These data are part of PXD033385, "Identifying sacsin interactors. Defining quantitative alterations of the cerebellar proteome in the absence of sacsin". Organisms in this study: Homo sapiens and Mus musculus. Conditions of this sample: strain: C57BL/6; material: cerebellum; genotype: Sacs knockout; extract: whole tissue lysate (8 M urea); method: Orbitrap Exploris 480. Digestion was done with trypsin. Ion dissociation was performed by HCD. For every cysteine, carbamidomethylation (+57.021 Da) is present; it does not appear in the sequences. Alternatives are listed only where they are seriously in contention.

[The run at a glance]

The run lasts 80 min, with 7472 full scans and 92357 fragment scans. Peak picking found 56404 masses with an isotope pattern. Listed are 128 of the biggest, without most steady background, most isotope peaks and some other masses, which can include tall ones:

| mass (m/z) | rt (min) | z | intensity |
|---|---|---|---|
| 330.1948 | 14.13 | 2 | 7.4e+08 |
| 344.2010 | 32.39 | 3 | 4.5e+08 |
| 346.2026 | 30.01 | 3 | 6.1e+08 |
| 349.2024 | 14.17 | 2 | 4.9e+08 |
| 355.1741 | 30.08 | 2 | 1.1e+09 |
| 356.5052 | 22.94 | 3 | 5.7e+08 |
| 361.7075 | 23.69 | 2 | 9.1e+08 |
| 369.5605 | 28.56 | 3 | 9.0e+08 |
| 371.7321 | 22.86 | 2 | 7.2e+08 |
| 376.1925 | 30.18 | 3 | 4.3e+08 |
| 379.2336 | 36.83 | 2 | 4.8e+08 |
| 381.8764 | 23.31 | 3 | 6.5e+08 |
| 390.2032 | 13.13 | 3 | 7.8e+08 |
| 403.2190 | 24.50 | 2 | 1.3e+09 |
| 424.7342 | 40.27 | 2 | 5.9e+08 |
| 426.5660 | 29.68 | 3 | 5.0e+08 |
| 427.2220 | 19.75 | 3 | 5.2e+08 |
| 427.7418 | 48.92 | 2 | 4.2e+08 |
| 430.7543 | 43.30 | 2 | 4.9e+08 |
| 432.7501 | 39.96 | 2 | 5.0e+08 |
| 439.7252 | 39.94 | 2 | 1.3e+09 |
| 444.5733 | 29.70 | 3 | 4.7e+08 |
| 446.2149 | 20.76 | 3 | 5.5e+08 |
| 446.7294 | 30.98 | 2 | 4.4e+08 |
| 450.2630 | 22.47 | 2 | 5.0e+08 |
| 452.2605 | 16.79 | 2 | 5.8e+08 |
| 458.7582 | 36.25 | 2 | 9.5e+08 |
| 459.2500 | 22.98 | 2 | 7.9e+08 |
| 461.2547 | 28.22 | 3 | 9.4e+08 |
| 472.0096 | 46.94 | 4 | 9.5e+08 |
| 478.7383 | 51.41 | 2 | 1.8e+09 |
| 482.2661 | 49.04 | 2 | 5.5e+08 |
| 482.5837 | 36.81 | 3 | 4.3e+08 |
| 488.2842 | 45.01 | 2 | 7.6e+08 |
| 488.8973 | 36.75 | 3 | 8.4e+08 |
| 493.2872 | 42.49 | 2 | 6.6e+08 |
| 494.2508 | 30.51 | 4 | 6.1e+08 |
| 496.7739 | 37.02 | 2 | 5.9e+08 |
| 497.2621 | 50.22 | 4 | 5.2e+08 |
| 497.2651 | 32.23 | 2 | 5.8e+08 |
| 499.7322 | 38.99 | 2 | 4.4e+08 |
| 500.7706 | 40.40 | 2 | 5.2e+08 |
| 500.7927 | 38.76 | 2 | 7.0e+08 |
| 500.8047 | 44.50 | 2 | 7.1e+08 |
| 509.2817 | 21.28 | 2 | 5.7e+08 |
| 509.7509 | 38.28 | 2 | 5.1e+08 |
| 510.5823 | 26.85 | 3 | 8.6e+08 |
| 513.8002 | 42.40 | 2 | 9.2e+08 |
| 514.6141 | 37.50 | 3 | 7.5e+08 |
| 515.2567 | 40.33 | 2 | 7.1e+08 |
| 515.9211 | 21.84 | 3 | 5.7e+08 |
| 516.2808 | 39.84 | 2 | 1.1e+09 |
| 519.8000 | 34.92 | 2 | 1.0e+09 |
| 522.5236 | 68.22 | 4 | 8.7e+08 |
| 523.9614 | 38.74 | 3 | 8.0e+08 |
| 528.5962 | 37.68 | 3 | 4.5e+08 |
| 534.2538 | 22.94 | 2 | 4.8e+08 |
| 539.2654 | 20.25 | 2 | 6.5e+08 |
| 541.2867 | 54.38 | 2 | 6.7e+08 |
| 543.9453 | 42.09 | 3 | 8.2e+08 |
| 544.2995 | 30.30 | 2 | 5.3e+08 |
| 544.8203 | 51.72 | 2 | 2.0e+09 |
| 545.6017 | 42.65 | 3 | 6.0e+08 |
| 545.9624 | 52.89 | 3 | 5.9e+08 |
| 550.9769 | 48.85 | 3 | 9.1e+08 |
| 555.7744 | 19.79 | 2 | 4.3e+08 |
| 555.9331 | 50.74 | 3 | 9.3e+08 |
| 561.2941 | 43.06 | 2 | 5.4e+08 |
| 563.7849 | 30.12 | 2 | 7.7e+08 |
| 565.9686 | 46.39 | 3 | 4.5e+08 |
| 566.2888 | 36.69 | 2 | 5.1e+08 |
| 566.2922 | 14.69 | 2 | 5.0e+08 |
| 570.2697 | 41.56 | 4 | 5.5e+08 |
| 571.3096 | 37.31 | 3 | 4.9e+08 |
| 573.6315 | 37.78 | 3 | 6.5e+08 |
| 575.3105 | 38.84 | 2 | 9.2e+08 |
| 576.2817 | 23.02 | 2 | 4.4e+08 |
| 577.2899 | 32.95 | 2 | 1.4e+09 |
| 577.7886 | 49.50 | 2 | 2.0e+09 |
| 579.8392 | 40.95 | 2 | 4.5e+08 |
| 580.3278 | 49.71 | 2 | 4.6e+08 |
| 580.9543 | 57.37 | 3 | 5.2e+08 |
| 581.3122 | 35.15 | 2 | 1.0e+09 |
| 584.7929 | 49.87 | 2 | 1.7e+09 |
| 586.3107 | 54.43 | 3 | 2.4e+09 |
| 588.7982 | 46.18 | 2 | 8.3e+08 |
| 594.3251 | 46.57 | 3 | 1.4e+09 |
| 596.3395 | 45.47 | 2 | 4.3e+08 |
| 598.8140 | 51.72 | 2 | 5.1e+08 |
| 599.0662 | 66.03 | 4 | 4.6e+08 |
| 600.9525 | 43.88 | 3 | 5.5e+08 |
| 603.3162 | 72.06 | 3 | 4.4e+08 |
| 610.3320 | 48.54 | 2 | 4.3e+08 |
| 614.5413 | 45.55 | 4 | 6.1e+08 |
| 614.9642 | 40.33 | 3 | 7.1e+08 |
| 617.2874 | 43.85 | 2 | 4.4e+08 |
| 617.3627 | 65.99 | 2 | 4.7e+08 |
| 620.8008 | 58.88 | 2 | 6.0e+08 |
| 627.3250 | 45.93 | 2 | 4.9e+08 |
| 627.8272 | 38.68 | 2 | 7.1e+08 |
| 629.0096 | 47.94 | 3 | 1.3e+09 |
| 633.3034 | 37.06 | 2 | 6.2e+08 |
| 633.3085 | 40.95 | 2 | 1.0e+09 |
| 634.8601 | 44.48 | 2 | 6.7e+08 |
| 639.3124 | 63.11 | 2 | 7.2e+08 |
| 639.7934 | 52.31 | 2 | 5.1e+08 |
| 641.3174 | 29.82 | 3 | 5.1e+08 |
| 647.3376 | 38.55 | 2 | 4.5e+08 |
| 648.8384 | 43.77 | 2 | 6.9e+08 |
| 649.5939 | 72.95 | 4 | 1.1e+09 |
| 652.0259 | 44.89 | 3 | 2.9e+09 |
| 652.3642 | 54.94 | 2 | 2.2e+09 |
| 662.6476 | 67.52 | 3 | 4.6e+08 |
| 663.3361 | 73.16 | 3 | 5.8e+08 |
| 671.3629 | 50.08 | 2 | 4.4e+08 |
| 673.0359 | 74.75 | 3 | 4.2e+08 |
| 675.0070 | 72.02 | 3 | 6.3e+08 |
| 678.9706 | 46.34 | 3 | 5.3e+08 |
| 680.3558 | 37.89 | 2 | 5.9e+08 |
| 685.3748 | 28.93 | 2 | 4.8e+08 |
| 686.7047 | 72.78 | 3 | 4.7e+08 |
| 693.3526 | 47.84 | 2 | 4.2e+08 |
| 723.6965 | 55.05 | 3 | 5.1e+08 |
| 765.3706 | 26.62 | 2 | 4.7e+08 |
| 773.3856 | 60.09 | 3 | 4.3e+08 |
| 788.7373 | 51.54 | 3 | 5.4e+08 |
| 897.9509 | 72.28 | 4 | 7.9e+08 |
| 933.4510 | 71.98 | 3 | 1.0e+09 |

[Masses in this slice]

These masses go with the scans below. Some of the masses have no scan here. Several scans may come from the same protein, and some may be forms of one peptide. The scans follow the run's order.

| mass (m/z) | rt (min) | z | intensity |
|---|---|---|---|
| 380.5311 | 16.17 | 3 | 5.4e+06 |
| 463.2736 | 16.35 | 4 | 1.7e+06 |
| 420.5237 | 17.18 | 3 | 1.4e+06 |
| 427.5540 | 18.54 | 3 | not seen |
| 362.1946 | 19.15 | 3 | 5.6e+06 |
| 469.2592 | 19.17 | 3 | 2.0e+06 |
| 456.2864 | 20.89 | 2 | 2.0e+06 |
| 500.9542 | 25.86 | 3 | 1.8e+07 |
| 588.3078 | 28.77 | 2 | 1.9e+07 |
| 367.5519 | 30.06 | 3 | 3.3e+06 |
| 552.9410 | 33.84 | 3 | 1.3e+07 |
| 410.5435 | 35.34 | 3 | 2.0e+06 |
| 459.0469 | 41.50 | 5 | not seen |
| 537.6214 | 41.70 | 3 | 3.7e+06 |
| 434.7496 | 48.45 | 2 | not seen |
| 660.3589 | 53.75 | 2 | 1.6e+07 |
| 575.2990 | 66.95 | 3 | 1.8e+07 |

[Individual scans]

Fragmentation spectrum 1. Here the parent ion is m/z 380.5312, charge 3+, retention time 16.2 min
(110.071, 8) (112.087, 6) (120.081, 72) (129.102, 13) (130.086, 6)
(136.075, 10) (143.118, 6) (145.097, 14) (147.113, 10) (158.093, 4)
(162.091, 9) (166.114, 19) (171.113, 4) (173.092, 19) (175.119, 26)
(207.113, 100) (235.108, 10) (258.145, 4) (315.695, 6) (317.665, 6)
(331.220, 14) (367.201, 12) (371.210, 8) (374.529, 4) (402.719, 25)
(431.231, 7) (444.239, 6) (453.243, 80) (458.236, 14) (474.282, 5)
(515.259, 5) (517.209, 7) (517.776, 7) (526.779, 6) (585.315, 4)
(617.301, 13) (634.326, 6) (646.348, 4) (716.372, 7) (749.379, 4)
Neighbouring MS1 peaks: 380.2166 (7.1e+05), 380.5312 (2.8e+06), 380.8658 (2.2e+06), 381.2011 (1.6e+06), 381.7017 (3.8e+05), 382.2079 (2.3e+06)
What each peak is: Imm-R-NH3 = 112.09; Imm-F = 120.08; internal AV-CO = 143.12; internal TA-CO = 145.10; y1-NH3 = 158.09; y2²⁺ = 166.11; internal AV = 171.11; internal TA = 173.09; y1 = 175.12; a2 = 207.11; b2 = 235.11; internal AVS = 258.15; y5²⁺ = 317.67; y2 = 331.22; y6²⁺ = 367.20; precursor-H2O³⁺ = 374.53; y7²⁺ = 402.72; y8-H2O²⁺ = 444.24; y8²⁺ = 453.24; y9-H2O²⁺ = 517.78; y9²⁺ = 526.78; y5-NH3 = 617.30; y5 = 634.33; y6-NH3 = 716.37
Match: SFTAVSTDRR
Confidence: almost certain, 99%
Next best: none

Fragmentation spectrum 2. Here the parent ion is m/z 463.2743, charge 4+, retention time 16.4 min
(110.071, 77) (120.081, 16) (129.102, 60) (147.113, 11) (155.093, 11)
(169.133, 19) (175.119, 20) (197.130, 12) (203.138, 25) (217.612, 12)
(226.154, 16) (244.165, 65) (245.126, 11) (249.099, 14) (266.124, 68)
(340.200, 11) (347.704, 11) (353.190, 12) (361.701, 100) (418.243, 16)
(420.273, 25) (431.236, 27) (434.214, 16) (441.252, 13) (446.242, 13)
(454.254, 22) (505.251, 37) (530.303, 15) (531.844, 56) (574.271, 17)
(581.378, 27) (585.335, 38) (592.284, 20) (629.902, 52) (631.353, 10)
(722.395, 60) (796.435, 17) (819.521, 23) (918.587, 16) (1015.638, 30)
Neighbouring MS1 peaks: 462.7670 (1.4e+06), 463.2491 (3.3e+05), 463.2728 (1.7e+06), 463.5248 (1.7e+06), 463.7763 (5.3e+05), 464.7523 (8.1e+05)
What each peak is: Imm-H = 110.07; y1-H2O = 129.10; y1 = 147.11; internal PV-CO = 169.13; internal PV = 197.13; b4²⁺ = 217.61; y2-H2O = 226.15; y2 = 244.17; b2-NH3 = 249.10; b2 = 266.12; y12³⁺ = 420.27; b4 = 434.21; b5 = 505.25; y10²⁺ = 531.84; b6-H2O = 574.27; y11²⁺ = 581.38; b6 = 592.28; y12²⁺ = 629.90
Match: HQPAASPVVVRAPPAKPK
Confidence: highly likely, 90%
Next best: none

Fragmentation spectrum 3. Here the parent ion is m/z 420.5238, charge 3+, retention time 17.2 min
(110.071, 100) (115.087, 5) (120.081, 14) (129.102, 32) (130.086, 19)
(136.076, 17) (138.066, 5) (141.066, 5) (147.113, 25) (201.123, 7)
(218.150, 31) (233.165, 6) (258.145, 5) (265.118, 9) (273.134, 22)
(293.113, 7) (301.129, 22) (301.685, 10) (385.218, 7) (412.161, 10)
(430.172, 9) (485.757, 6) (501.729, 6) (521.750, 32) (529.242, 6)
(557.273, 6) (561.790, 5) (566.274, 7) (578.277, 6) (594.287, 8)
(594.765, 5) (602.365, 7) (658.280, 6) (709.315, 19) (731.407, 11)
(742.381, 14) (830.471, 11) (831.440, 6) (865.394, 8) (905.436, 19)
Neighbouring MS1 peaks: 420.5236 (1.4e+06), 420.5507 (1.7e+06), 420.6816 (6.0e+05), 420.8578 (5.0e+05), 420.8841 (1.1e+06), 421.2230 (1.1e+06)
What each peak is: Imm-H = 110.07; y1-H2O = 129.10; y1-NH3 = 130.09; y1 = 147.11; y2-H2O = 258.15; y8²⁺ = 501.73; y10²⁺ = 594.77; y7 = 865.39
Match: ADAHSMELEEK
Confidence: highly likely, 90%
Next best: none

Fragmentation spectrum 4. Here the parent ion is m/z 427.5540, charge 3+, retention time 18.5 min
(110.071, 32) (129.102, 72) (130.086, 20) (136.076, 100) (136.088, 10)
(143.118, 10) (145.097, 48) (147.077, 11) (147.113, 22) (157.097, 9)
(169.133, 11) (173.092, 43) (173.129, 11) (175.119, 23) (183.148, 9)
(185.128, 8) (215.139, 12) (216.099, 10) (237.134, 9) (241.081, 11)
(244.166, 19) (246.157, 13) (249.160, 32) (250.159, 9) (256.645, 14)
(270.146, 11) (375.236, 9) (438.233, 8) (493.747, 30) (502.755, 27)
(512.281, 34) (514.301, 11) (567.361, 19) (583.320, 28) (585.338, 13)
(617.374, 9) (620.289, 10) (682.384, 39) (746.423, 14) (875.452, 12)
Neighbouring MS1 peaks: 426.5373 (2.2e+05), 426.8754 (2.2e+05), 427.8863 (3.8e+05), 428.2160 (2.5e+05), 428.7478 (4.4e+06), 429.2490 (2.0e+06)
What each peak is: y1-H2O = 129.10; y1-NH3 = 130.09; Imm-Y = 136.08; y1 = 147.11; a2 = 249.16; y7²⁺ = 438.23; y8-H2O²⁺ = 493.75; y8²⁺ = 502.76; y5 = 617.37; y6 = 746.42; y7 = 875.45
Match: YIEEENRLSK
Confidence: almost certain, 99%
Next best: none

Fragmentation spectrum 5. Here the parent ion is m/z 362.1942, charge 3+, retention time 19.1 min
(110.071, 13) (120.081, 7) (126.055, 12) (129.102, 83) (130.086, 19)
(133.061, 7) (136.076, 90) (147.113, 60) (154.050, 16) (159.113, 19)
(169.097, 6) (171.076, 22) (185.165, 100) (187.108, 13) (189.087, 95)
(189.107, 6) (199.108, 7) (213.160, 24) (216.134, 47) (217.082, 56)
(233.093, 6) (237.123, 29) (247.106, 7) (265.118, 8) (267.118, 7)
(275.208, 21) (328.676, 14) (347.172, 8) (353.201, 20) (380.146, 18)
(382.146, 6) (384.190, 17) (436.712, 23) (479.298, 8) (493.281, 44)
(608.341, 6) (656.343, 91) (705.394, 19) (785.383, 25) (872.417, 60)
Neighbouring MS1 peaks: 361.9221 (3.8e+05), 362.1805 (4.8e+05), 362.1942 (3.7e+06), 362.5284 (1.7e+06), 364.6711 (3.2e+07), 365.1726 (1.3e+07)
What each peak is: y1-H2O = 129.10; y1-NH3 = 130.09; Imm-Y = 136.08; y1 = 147.11; internal VS-CO = 159.11; internal VS-H2O = 169.10; a2 = 185.17; internal VS = 187.11; internal SE-CO = 189.09; b2 = 213.16; internal SK = 216.13; internal SE = 217.08; y2 = 275.21; y5²⁺ = 328.68; internal MSK = 347.17; y6-H2O²⁺ = 384.19; y7²⁺ = 436.71; y4 = 493.28; y5 = 656.34; y6 = 785.38; y7 = 872.42
Match: LVSEYMSKK
Confidence: almost certain, 99%
Next best: none
Further peaks fit a co-eluting peptide: TYDPEGFKK, 3+, precursor 362.18. Ions: b2 = 265.12; b3 = 380.15; y4 = 479.30; y5 = 608.34; y6 = 705.39

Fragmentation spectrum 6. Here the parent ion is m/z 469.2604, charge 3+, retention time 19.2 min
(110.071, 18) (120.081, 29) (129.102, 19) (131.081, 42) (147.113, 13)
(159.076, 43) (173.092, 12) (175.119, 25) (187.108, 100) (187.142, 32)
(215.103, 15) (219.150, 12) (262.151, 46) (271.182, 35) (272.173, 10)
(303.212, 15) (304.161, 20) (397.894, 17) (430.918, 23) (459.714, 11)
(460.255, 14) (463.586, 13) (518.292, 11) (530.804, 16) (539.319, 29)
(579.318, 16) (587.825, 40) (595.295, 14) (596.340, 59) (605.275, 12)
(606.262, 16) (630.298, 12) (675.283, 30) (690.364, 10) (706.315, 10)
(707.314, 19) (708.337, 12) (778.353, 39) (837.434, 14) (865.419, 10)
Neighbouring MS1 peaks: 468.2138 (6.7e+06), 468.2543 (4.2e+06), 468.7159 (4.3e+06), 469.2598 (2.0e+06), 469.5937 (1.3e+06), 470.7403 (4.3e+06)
What each peak is: y1 = 175.12; a2 = 187.11; b2 = 215.10; y4²⁺ = 271.18; y2 = 272.17; y10³⁺ = 397.89; y11³⁺ = 430.92; precursor-NH3³⁺ = 463.59; y9-NH3²⁺ = 530.80; y9²⁺ = 539.32; y10-NH3²⁺ = 587.83; y10²⁺ = 596.34; b8 = 865.42
Match: DVNGPPRELRPR
Confidence: highly likely, 90%
Next best: none

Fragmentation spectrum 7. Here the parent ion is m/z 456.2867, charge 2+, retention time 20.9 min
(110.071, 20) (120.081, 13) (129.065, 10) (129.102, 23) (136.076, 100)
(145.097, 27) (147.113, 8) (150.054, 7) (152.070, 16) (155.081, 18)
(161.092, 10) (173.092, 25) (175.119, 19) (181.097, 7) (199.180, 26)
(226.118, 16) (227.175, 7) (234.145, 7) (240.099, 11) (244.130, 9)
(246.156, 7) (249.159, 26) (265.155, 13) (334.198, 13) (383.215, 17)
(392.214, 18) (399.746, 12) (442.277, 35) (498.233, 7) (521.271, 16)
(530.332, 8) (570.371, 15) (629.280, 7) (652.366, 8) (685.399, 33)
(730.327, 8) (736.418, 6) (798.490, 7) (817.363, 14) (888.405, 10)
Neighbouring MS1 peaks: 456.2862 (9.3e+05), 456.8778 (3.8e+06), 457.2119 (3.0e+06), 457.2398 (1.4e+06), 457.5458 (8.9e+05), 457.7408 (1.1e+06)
What each peak is: y1 = 175.12; a2 = 199.18; b2 = 227.18; y6-H2O²⁺ = 334.20; y7²⁺ = 399.75; y4 = 442.28; y5 = 570.37; y6 = 685.40; y7 = 798.49
Match: LLDKPGLR
Confidence: almost certain, 99%
Next best: none

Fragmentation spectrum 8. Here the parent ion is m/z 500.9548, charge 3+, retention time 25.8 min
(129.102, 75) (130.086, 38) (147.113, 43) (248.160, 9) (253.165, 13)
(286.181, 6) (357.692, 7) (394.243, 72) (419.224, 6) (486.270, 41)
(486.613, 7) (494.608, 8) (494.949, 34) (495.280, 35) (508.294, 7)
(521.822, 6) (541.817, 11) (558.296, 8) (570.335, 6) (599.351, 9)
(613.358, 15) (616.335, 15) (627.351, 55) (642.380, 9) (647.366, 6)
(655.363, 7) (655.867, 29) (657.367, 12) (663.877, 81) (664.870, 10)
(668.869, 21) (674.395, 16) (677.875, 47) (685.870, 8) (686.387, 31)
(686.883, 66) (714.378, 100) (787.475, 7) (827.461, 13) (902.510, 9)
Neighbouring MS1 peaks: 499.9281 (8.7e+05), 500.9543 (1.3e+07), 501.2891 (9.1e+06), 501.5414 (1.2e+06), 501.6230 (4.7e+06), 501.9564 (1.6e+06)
What each peak is: y1-H2O = 129.10; y1-NH3 = 130.09; y1 = 147.11; y2 = 248.16; b2-NH3 = 253.17; b6²⁺ = 357.69; y7²⁺ = 394.24; y4 = 419.22; b4 = 486.27; precursor-H2O³⁺ = 494.95; precursor-NH3³⁺ = 495.28; y9²⁺ = 508.29; b9²⁺ = 541.82; y5-NH3 = 558.30; b10²⁺ = 570.34; b5 = 599.35; y11²⁺ = 616.34; b11²⁺ = 627.35; y6-NH3 = 657.37; b12-H2O²⁺ = 668.87; y6 = 674.40; b12²⁺ = 677.88; y12-NH3²⁺ = 685.87; a6 = 686.39; b6 = 714.38; y7 = 787.48; b7 = 827.46; y8 = 902.51
Match: LRSELDIVRGNTK
Confidence: almost certain, 99%
Next best: none

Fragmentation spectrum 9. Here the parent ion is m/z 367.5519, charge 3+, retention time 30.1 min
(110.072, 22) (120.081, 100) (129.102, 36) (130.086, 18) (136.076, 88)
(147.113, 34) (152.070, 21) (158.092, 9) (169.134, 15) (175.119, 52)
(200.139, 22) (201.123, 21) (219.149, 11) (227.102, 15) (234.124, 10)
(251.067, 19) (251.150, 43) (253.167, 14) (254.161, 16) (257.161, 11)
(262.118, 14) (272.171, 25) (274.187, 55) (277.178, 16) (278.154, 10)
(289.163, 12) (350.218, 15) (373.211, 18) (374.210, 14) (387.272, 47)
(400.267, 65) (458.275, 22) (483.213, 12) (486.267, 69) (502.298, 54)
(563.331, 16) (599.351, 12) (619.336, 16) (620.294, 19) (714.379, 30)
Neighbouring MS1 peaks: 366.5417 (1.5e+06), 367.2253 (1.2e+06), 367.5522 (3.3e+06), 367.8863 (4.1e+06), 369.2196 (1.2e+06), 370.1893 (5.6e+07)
Relative to scan 8, this peptide measures about 400.21 Da lighter. Recurring here: scan 8's b4, b5 and b6. Moved by the same mass: that scan's y6 to 274.19 (y2 here), y7 to 387.27 (y3 here), y8 to 502.30 (y4 here).
What each peak is: y1-NH3 = 158.09; y1 = 175.12; b2-NH3 = 253.17; y2-NH3 = 257.16; y2 = 274.19; y3 = 387.27; a4 = 458.28; b4 = 486.27; y4 = 502.30; b5 = 599.35; b6 = 714.38
Match: LRSELDIVR
Confidence: almost certain, 99%
Next best: none

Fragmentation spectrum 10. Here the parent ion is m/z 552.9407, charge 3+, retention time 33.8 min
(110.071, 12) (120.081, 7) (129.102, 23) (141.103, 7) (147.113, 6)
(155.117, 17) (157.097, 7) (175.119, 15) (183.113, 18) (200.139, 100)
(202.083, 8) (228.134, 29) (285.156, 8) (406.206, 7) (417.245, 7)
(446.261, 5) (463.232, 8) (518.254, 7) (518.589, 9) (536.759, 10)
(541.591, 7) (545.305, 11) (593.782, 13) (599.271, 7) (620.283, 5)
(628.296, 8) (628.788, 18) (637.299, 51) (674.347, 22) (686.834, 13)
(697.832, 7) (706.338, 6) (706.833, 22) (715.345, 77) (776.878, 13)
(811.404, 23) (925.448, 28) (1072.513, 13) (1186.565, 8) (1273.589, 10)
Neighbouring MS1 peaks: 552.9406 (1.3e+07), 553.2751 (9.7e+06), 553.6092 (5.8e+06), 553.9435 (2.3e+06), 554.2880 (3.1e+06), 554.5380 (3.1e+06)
What each peak is: Imm-H = 110.07; Imm-F = 120.08; internal GV-CO = 129.10; internal GV = 157.10; y1 = 175.12; a2 = 200.14; internal SN = 202.08; b2 = 228.13; b3 = 285.16; y6²⁺ = 406.21; y3 = 417.25; y7²⁺ = 463.23; y8²⁺ = 536.76; y4 = 545.31; y9²⁺ = 593.78; y10-H2O²⁺ = 628.30; y10-NH3²⁺ = 628.79; y10²⁺ = 637.30; y5 = 674.35; y11²⁺ = 686.83; y12-H2O²⁺ = 706.34; y12-NH3²⁺ = 706.83; y12²⁺ = 715.35; y6 = 811.40; y7 = 925.45; y8 = 1072.51; y9 = 1186.57; y10 = 1273.59
Match: NLGVSNFNHEQLER
Confidence: highly likely, 90%
Next best: NIGVSNFNHEQLER (less likely, 5%)

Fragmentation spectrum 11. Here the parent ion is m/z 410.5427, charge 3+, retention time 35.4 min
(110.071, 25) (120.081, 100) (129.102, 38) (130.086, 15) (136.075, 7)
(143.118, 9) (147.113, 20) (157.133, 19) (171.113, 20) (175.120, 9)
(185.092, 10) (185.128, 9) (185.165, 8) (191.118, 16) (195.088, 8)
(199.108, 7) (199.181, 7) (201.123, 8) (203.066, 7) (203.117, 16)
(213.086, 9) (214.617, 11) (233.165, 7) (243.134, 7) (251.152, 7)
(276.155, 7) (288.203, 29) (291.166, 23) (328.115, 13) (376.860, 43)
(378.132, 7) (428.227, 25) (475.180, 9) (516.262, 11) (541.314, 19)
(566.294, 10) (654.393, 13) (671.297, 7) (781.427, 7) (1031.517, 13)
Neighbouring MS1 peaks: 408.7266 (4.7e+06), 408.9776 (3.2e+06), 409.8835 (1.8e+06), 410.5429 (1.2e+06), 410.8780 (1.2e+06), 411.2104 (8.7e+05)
What each peak is: Imm-H = 110.07; Imm-F = 120.08; y1-H2O = 129.10; y1-NH3 = 130.09; y1 = 147.11; a2 = 171.11; internal PD-CO = 185.09; internal HG = 195.09; b2 = 199.11; internal PD = 213.09; y4²⁺ = 214.62; internal LH = 251.15; y3 = 291.17; internal PDD = 328.12; y10³⁺ = 376.86; internal DDF = 378.13; y4 = 428.23; internal PDDF = 475.18; y9²⁺ = 516.26; y5 = 541.31; y6 = 654.39; b6-H2O = 671.30; y9 = 1031.52
Match: TPDDFLLHGSK
Confidence: almost certain, 99%
Next best: none

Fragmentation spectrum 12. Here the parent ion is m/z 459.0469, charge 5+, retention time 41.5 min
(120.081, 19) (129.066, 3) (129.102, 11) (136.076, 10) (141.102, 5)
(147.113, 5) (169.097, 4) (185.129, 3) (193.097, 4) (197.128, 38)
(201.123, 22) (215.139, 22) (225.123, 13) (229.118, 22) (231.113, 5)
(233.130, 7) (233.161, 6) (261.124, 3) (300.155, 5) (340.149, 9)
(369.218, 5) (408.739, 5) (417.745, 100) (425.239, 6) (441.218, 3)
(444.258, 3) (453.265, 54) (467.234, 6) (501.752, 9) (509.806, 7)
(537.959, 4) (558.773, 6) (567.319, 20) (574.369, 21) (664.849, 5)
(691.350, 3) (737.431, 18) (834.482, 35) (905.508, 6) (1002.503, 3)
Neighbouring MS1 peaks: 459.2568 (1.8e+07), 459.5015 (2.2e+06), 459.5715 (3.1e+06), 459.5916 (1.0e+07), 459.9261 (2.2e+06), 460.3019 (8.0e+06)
What each peak is: none
Match: no confident match

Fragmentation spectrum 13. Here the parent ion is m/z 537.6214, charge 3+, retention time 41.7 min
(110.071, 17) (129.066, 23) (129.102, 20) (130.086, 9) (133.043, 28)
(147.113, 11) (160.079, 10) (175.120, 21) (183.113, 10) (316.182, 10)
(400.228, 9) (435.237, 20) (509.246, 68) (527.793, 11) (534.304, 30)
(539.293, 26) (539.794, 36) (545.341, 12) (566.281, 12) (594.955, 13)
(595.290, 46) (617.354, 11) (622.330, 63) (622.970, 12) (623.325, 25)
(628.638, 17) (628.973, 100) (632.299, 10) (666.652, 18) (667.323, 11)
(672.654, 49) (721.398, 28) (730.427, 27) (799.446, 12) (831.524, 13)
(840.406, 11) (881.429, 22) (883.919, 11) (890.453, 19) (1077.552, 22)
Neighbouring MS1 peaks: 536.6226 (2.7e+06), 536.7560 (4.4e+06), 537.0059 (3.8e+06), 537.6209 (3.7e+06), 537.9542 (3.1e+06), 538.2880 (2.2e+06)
What each peak is: Imm-H = 110.07; Imm-C(cam) = 133.04; y1 = 175.12; b6²⁺ = 316.18; b4 = 435.24; y4 = 509.25; b5 = 534.30; y5 = 622.33; y6 = 721.40; b7 = 730.43; y7 = 881.43; b8 = 890.45; y9 = 1077.55
Match: VPTHVPVCVLGNYR
Confidence: almost certain, 99%
Next best: none

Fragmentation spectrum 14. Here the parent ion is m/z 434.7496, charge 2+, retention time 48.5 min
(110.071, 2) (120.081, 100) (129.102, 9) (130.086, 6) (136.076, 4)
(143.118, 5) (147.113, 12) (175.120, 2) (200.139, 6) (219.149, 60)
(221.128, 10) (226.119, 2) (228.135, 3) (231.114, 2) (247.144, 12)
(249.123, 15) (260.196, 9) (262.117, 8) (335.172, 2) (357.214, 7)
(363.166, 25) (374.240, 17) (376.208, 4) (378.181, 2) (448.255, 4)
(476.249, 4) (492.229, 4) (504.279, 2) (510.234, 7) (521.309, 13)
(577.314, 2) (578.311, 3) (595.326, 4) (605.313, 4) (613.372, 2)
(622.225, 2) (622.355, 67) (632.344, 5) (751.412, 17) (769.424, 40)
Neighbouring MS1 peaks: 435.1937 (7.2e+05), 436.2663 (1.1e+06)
What each peak is: Imm-F = 120.08; y1-H2O = 129.10; y1-NH3 = 130.09; y1 = 147.11; internal NI-CO = 200.14; a2 = 219.15; internal FT-CO = 221.13; internal NI = 228.14; internal FT-H2O = 231.11; b2 = 247.14; internal FT = 249.12; y2 = 260.20; internal FN = 262.12; y3-NH3 = 357.21; internal TFN = 363.17; y3 = 374.24; y6-H2O²⁺ = 376.21; internal TFNI = 476.25; y4-NH3 = 504.28; internal FTFN = 510.23; y4 = 521.31; y5 = 622.36; y6-H2O = 751.41; y6 = 769.42
Match: VFTFNIK
Confidence: highly likely, 90%
Next best: VFTFGLGK (less likely, 5%)

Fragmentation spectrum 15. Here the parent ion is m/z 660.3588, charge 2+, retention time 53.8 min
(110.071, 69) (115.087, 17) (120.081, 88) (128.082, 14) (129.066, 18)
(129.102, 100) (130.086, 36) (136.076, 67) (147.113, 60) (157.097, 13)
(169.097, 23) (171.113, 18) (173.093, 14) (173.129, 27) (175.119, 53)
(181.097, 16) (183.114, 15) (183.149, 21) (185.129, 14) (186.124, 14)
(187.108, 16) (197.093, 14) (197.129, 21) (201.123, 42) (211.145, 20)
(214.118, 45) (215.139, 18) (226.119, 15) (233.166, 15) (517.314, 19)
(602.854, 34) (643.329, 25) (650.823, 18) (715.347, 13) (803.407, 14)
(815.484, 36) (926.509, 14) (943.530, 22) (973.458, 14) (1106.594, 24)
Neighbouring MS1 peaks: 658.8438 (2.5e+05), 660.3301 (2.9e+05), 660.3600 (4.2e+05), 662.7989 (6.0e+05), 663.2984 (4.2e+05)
What each peak is: y1-H2O = 129.10; y1-NH3 = 130.09; Imm-Y = 136.08; y1 = 147.11; a2 = 186.12; b2-NH3 = 197.09; b2 = 214.12; y4 = 517.31; b7 = 803.41; y7 = 815.48; y8-NH3 = 926.51; y8 = 943.53; y9 = 1106.59
Match: VNYQANIWALK
Confidence: almost certain, 99%
Next best: none

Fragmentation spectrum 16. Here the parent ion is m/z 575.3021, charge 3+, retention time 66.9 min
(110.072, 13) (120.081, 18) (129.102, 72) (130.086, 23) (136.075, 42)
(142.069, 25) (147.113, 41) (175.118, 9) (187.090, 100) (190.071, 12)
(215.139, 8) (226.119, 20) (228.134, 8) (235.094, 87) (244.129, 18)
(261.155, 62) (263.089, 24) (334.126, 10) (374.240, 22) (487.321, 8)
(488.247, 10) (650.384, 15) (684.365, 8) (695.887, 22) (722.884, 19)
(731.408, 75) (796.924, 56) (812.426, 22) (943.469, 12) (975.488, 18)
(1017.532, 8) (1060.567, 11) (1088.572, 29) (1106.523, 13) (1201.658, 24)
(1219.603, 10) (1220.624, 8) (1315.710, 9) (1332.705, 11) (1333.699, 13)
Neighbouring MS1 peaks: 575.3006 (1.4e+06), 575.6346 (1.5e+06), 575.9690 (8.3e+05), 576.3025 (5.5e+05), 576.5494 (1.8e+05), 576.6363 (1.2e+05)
What each peak is: y1-H2O = 129.10; y1-NH3 = 130.09; Imm-Y = 136.08; y1 = 147.11; internal VQ = 228.13; a2 = 235.09; y2-NH3 = 244.13; y2 = 261.16; b2 = 263.09; b3 = 334.13; y3 = 374.24; y4 = 487.32; y5 = 650.38; y11²⁺ = 695.89; y12-NH3²⁺ = 722.88; y12²⁺ = 731.41; y13²⁺ = 796.92
Match: MMALDREVQYLLNK
Confidence: almost certain, 99%
Next best: none

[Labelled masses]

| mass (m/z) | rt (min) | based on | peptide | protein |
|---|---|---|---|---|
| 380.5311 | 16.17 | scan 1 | SFTAVSTDRR | Lgi2 |
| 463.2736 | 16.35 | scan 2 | HQPAASPVVVRAPPAKPK | Mobp |
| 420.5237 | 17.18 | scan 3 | ADAHSMELEEK | Chgb |
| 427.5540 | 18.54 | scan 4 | YIEEENRLSK | Mctp1 |
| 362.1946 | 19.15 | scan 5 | LVSEYMSKK | Adh5 |
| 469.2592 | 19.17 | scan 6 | DVNGPPRELRPR | Nherf2 |
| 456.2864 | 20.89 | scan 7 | LLDKPGLR | Akr1e2 |
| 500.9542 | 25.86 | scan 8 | LRSELDIVRGNTK | Tom1l2 |
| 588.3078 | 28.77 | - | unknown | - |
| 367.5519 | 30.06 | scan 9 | LRSELDIVR | Tom1l2 |
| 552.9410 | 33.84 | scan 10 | NLGVSNFNHEQLER | Akr1e2 |
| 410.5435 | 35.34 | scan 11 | TPDDFLLHGSK | Gprin3 |
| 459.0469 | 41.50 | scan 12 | unknown | - |
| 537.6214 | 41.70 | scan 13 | VPTHVPVCVLGNYR | Rabl6 |
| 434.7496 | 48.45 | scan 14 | VFTFNIK | Mctp1 |
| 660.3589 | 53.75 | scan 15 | VNYQANIWALK | Mtap |
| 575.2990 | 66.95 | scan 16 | MMALDREVQYLLNK | Hyou1 |

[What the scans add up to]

- Scans 4 and 14: 2 peptides of Multiple C2 and transmembrane domain-containing protein 1 (Mctp1, E9PV86). These scans cover residues 628-634 and 714-723 of its 951 residues.
- Scans 7 and 10: 2 peptides of 1,5-anhydro-D-fructose reductase (Akr1e2, Q9DCT1). These scans cover residues 147-168 of its 301 residues.
- Scans 8 and 9: 2 peptides of TOM1-like protein 2 (Tom1l2, Q5SRX1). These scans cover residues 224-236 of its 507 residues.